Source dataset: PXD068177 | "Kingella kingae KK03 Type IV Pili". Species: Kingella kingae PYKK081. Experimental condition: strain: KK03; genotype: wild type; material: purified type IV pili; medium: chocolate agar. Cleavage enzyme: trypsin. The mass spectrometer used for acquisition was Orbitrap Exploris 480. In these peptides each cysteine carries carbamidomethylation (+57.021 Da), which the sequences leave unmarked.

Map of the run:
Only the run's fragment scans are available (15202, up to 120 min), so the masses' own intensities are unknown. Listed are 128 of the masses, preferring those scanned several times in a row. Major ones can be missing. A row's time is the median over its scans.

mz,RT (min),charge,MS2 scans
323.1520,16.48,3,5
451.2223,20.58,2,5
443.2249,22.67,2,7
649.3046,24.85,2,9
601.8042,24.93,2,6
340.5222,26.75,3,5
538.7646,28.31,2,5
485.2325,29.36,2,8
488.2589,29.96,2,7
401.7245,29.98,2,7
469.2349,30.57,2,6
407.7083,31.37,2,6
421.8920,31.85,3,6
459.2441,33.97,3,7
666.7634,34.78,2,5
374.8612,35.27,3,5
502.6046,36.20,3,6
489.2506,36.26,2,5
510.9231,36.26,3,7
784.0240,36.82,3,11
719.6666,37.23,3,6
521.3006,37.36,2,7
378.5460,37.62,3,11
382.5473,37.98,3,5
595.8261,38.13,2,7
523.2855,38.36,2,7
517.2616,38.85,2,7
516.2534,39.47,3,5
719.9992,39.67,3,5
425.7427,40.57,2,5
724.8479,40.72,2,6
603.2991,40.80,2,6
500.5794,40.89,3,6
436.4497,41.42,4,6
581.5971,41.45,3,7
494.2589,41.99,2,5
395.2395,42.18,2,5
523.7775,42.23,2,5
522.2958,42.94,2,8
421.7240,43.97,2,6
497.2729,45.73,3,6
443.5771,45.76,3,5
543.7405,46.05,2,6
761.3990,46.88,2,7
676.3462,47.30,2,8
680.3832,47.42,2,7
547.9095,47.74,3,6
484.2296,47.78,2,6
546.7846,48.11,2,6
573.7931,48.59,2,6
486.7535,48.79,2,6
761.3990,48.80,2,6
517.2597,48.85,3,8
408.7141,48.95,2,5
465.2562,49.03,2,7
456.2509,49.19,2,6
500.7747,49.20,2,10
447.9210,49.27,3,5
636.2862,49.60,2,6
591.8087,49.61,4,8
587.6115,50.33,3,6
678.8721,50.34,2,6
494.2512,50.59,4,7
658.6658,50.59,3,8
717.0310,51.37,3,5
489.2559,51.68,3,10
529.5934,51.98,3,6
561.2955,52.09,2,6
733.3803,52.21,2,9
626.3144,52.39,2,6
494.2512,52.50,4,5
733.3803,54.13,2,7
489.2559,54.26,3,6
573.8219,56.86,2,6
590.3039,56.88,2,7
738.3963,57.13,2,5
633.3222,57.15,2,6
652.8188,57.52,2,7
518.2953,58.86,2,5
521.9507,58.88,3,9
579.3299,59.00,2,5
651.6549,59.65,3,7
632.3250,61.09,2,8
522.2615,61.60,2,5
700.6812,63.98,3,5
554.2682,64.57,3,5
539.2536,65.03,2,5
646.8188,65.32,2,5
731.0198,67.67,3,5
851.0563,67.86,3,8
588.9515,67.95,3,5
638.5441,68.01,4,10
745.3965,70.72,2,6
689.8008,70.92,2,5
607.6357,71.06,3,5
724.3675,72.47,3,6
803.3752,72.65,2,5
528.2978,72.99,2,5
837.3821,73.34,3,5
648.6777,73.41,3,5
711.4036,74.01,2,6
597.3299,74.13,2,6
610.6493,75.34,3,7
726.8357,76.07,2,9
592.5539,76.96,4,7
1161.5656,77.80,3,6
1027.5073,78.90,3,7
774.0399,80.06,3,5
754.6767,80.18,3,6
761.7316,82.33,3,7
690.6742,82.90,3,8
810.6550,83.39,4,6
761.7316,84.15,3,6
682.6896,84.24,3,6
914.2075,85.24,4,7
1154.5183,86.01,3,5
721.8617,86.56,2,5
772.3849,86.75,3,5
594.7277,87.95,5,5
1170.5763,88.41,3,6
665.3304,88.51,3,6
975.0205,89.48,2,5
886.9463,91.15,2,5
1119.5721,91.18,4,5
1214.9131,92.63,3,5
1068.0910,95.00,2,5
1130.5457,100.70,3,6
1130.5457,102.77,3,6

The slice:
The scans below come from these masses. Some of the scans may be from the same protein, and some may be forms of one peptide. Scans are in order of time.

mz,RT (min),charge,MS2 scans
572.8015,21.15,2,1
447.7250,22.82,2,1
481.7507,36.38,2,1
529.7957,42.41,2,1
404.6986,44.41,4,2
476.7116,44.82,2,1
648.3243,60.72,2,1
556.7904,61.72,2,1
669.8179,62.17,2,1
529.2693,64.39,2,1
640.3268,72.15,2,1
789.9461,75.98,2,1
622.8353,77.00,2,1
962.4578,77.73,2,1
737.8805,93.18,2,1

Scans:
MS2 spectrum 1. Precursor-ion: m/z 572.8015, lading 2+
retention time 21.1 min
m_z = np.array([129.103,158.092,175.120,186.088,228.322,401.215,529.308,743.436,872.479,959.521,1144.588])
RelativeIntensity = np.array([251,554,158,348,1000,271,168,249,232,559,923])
Possible peptides:
1. NASETLKPER (0.99)
Explained peaks:
158.09 a2
175.12 y1
186.09 b2
401.22 y3
529.31 y4
743.44 y6
872.48 y7
959.52 y8

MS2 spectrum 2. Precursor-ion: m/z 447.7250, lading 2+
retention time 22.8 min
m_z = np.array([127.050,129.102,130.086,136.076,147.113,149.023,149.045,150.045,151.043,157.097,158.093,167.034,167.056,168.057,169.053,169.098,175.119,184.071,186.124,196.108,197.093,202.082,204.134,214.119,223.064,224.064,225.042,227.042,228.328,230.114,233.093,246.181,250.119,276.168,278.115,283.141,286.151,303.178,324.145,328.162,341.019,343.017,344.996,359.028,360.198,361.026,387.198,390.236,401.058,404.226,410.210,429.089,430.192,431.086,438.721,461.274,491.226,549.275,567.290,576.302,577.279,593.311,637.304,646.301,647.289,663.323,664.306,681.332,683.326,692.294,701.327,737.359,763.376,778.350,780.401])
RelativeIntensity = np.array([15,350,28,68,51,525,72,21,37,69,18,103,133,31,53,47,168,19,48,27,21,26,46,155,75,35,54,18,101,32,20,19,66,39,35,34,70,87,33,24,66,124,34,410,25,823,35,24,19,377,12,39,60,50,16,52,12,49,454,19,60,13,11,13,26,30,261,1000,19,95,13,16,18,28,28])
Possible peptides:
1. GGVNYTQR (0.99)
Explained peaks:
129.10 internal GV-CO
136.08 Imm-Y
157.10 internal GV
158.09 y1-NH3
175.12 y1
186.12 a3
196.11 b3-H2O
214.12 b3
230.11 internal TQ
250.12 internal NY-CO
278.12 internal NY
286.15 y2-NH3
303.18 y2
328.16 b4
387.20 y3-NH3
404.23 y3
410.21 y7-H2O^2+
438.72 precursor-H2O^2+
491.23 b5
549.28 y4-H2O
567.29 y4
663.32 y5-H2O
664.31 y5-NH3
681.33 y5
763.38 y6-NH3
780.40 y6

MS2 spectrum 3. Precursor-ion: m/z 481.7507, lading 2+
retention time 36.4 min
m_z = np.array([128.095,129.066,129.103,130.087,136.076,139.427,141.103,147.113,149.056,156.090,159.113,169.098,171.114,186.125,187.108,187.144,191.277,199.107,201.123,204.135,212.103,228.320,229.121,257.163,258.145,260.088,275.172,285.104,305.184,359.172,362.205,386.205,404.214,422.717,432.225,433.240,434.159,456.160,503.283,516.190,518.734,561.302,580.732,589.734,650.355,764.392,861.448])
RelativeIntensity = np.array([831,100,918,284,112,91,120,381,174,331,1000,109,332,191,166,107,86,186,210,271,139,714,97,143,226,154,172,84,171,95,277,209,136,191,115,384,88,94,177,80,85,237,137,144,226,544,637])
Possible peptides:
1. TPNFVEQK (0.99)
Explained peaks:
129.10 y1-H2O
130.09 y1-NH3
147.11 y1
171.11 a2
199.11 b2
257.16 y2-H2O
258.15 y2-NH3
275.17 y2
359.17 internal PNF
386.21 y3-H2O
404.21 y3
422.72 y7-NH3^2+
503.28 y4
650.36 y5
764.39 y6
861.45 y7

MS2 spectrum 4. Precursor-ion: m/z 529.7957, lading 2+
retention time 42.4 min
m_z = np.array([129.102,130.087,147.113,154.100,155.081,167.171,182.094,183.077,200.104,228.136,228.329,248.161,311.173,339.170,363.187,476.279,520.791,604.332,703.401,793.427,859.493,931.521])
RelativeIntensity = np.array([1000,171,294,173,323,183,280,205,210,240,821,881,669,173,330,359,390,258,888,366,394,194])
Possible peptides:
1. QAGVVQLDTK (0.99)
Explained peaks:
129.10 y1-H2O
130.09 y1-NH3
147.11 y1
182.09 b2-H2O
183.08 b2-NH3
200.10 b2
228.14 internal VQ
248.16 y2
339.17 b4-NH3
363.19 y3
520.79 precursor-H2O^2+
604.33 y5
703.40 y6
793.43 b8-H2O
859.49 y8

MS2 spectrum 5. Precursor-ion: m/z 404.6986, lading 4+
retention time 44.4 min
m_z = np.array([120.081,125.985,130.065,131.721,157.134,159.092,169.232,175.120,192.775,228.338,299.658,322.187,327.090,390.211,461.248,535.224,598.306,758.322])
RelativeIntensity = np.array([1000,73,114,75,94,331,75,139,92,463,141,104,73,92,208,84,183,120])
Possible peptides:
1. FDRDAWNIHASQR (0.90)
Explained peaks:
120.08 Imm-F
159.09 Imm-W
175.12 y1
299.66 y5^2+
322.19 internal IHA
390.21 y3
461.25 y4
598.31 y5

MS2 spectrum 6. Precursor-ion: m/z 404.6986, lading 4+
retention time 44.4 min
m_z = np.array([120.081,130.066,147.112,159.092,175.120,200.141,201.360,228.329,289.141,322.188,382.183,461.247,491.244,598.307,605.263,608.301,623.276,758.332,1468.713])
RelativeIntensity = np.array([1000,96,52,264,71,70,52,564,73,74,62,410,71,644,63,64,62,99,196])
The same precursor as scan 5 and at about the same time. The peaks in common include scan 5's y1, y4 and y5.
Possible peptides:
1. FDRDAWNIHASQR (0.90)
Explained peaks:
120.08 Imm-F
159.09 Imm-W
175.12 y1
322.19 internal IHA
461.25 y4
598.31 y5
605.26 b5
1468.71 y12

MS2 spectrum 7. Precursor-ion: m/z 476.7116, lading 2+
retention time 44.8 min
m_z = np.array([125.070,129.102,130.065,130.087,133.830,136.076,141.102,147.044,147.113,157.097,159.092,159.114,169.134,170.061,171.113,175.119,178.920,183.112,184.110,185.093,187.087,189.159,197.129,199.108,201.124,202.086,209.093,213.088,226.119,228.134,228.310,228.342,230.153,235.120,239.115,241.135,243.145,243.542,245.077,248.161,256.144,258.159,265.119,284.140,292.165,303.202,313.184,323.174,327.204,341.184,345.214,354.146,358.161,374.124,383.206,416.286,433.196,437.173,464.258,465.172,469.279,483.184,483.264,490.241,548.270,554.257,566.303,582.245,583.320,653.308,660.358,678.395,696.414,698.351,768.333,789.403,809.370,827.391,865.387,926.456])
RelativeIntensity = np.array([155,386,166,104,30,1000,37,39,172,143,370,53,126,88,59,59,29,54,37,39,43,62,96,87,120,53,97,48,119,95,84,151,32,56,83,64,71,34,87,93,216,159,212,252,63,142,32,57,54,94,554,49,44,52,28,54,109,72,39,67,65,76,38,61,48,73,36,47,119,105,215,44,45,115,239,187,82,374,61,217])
Possible peptides:
1. SPDYWER (0.95)
Explained peaks:
136.08 Imm-Y
157.10 a2
159.09 Imm-W
175.12 y1
185.09 b2
433.20 y6^2+
490.24 y3
653.31 y4
768.33 y5
865.39 y6

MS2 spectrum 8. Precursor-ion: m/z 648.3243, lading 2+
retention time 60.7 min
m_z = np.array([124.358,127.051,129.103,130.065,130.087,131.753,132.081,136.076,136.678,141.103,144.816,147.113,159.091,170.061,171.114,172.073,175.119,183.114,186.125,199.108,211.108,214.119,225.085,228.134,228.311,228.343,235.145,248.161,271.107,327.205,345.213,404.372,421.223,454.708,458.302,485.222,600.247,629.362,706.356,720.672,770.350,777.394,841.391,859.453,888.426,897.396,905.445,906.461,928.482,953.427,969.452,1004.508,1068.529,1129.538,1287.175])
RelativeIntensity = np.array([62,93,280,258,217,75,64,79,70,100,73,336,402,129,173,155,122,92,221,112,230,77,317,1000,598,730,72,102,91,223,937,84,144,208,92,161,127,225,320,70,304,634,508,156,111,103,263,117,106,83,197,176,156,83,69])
Possible peptides:
1. LNVQAGLDYM(ox)R (0.99)
Explained peaks:
136.08 Imm-Y
175.12 y1
211.11 b2-NH3
228.13 b2
327.21 b3
421.22 y3-CH4SO
485.22 y3
600.25 y4
706.36 y6-CH4SO
770.35 y6
777.39 y7-CH4SO
841.39 y7
905.45 y8-CH4SO
969.45 y8
1068.53 y9

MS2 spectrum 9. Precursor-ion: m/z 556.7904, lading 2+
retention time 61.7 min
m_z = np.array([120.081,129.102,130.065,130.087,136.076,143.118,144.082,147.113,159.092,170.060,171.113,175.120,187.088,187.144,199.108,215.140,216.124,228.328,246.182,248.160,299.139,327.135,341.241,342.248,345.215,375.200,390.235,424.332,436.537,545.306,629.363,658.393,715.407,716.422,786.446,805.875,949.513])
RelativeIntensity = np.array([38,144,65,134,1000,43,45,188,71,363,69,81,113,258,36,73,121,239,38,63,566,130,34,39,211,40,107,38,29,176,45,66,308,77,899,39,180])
Possible peptides:
1. YYAGLGIAER (0.99)
Explained peaks:
136.08 Imm-Y
143.12 internal GL-CO
171.11 internal GL
175.12 y1
299.14 a2
327.14 b2
375.20 y3
545.31 y5
658.39 y6
715.41 y7
786.45 y8
949.51 y9

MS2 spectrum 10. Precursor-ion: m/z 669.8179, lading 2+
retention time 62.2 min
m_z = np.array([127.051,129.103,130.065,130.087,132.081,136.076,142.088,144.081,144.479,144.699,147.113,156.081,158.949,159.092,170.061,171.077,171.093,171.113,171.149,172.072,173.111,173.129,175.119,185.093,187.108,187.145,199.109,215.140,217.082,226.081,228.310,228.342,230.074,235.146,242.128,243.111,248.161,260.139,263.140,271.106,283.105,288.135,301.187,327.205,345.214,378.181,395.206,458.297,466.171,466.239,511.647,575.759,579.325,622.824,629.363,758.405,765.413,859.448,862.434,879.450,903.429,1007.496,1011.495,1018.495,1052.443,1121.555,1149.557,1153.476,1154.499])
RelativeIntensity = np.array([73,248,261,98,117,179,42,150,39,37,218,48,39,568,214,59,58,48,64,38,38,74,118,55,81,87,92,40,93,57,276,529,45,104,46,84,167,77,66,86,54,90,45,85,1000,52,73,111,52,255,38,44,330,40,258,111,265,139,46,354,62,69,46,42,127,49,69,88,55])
Possible peptides:
1. TDNQNWIAGYR as its M+1 isotope (0.99)
Explained peaks:
136.08 Imm-Y
159.09 Imm-W
175.12 y1
217.08 b2
378.18 y3-NH3
395.21 y3
466.24 y4
579.33 y5
765.41 y6
862.43 y7-NH3
879.45 y7
1007.50 y8
1121.56 y9

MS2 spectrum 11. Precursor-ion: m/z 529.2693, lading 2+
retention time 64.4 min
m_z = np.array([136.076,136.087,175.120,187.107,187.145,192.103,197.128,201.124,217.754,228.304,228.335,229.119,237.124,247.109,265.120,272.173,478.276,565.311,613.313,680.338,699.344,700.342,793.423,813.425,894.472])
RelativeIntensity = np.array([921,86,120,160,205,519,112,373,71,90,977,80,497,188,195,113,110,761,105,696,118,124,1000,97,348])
Possible peptides:
1. YTLDSGFVR (0.99)
Explained peaks:
136.08 Imm-Y
175.12 y1
201.12 internal LD-CO
229.12 internal LD
237.12 a2
247.11 b2-H2O
265.12 b2
478.28 y4
565.31 y5
680.34 y6
793.42 y7
894.47 y8

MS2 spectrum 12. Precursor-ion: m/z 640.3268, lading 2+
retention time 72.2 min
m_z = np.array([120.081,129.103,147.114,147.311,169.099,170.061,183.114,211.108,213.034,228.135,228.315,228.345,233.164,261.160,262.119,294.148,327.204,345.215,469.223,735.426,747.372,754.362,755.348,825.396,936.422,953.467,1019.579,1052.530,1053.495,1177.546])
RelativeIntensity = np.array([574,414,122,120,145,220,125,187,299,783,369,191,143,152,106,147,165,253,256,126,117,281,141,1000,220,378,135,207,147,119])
Compared with scan 8, the neutral mass is about 15.99 Da lighter. Recurring here: scan 8's b2 and b3. Shifted by that mass: scan 8's y3 to 469.22, y6 to 754.36, y7 to 825.40, y8 to 953.47, y9 to 1052.53.
Possible peptides:
1. LNVQAGLDYMR (0.99)
Explained peaks:
211.11 b2-NH3
228.14 b2
327.20 b3
469.22 y3
754.36 y6
825.40 y7
936.42 y8-NH3
953.47 y8
1052.53 y9

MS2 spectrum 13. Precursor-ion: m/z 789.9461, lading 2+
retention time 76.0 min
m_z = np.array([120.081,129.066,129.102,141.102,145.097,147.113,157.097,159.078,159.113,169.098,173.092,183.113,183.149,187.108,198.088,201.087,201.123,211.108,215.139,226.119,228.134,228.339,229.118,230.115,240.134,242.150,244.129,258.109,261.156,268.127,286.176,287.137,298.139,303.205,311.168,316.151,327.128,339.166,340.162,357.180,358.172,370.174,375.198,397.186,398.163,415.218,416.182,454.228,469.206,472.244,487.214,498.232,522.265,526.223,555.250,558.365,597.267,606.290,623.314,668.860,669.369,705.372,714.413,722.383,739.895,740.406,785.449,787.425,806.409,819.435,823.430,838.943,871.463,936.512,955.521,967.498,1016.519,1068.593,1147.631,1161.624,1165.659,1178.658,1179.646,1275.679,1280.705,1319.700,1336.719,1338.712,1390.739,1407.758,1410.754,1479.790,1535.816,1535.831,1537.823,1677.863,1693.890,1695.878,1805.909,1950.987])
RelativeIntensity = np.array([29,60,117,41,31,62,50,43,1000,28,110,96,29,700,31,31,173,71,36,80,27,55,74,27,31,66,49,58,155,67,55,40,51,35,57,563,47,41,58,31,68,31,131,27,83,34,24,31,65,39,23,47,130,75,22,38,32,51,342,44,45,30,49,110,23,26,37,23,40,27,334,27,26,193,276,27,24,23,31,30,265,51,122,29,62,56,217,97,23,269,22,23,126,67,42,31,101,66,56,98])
Possible peptides:
1. TALQPLPANDGAGLLK (0.90)
Explained peaks:
129.10 y1-H2O
145.10 a2
147.11 y1
173.09 b2
286.18 b3
558.37 y6
787.43 y8
955.52 y10
1165.66 y12
1319.70 b14

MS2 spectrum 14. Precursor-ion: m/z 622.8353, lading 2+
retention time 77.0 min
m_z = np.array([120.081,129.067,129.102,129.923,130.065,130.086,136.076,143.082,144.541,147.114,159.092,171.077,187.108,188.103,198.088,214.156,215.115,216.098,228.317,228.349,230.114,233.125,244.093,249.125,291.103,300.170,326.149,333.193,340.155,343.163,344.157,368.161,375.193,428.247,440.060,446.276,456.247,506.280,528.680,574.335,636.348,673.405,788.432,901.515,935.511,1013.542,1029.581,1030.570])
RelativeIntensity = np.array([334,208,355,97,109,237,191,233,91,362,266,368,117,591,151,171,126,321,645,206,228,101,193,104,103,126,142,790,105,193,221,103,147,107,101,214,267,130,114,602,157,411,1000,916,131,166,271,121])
Possible peptides:
1. NTQIDVGAIWK (0.99)
Explained peaks:
129.07 internal GA
129.10 y1-H2O
130.09 y1-NH3
147.11 y1
159.09 Imm-W
188.10 a2
198.09 b2-H2O
216.10 b2
230.11 internal TQ
300.17 internal IW
326.15 b3-H2O
333.19 y2
343.16 internal DVGA
344.16 b3
446.28 y3
456.25 internal QIDV
506.28 y9-H2O^2+
574.34 y5
673.41 y6
788.43 y7
901.52 y8
1029.58 y9

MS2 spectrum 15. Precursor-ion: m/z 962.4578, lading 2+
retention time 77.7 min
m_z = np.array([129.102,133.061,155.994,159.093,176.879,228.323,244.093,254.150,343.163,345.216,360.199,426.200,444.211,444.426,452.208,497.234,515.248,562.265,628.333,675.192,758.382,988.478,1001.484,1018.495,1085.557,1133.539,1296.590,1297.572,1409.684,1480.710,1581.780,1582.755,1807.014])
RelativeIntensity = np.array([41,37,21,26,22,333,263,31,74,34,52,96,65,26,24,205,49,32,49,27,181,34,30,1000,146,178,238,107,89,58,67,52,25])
Possible peptides:
1. DQVTAIYDPYPVSDNAR (0.99)
Explained peaks:
244.09 b2
343.16 b3
360.20 y3
426.20 b4-H2O
444.21 b4
497.23 b5-H2O
515.25 b5
562.27 y5
628.33 b6
758.38 y7
1001.48 y9-NH3
1018.50 y9
1133.54 y10
1296.59 y11
1409.68 y12
1480.71 y13
1581.78 y14

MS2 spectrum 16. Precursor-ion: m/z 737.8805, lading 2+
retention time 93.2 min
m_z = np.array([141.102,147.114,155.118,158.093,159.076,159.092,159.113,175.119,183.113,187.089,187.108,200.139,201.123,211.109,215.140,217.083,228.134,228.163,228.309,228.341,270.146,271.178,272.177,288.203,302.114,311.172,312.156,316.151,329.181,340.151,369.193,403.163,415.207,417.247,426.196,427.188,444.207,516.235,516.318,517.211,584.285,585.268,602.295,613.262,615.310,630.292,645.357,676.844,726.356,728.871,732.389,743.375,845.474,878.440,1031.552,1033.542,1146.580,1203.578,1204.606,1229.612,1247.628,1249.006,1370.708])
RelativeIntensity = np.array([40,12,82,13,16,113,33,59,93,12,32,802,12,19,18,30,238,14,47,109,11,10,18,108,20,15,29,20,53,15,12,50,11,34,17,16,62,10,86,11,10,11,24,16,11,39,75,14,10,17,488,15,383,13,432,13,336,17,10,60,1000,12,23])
Possible peptides:
1. NITDWLSEVELR (0.99)
Explained peaks:
158.09 y1-NH3
159.09 Imm-W
175.12 y1
183.11 internal LS-H2O
200.14 a2
201.12 internal LS
211.11 b2-NH3
215.14 internal IT
217.08 internal TD
228.13 b2
271.18 y2-NH3
288.20 y2
302.11 internal DW
311.17 b3-H2O
312.16 b3-NH3
316.15 internal SEV
329.18 b3
403.16 internal TDW
417.25 y3
426.20 b4-H2O
427.19 b4-NH3
444.21 b4
516.32 y4
602.30 a5
613.26 b5-NH3
615.31 y10-H2O^2+
630.29 b5
645.36 y5
728.87 precursor-H2O^2+
732.39 y6
743.38 b6
845.47 y7
1031.55 y8
1146.58 y9
1229.61 y10-H2O
1247.63 y10

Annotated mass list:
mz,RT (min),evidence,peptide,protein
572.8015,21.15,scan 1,NASETLKPER,cirA
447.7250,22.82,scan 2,GGVNYTQR,cirA
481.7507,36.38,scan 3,TPNFVEQK,cirA
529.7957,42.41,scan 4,QAGVVQLDTK,cirA
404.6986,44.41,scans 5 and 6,FDRDAWNIHASQR,cirA
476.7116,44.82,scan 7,SPDYWER,cirA
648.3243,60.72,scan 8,LNVQAGLDYM(ox)R,cirA
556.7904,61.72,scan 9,YYAGLGIAER,cirA
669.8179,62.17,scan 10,TDNQNWIAGYR as its M+1 isotope,cirA
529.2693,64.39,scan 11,YTLDSGFVR,cirA
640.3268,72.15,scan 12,LNVQAGLDYMR,cirA
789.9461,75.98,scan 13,TALQPLPANDGAGLLK,cirA
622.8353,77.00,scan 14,NTQIDVGAIWK,cirA
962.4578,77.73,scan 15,DQVTAIYDPYPVSDNAR,cirA
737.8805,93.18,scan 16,NITDWLSEVELR,cirA

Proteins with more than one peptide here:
- Scans 1, 2, 3, 4, 5, 6, 7, 8, 9, 10, 11, 12, 13, 14, 15 and 16: 14 peptides of Colicin I receptor (cirA, A0AAX2J524). These scans cover residues 39-64, 149-156, 252-276, 321-331, 338-345, 367-377, 379-395, 399-407 and 417-454 of its 639 residues.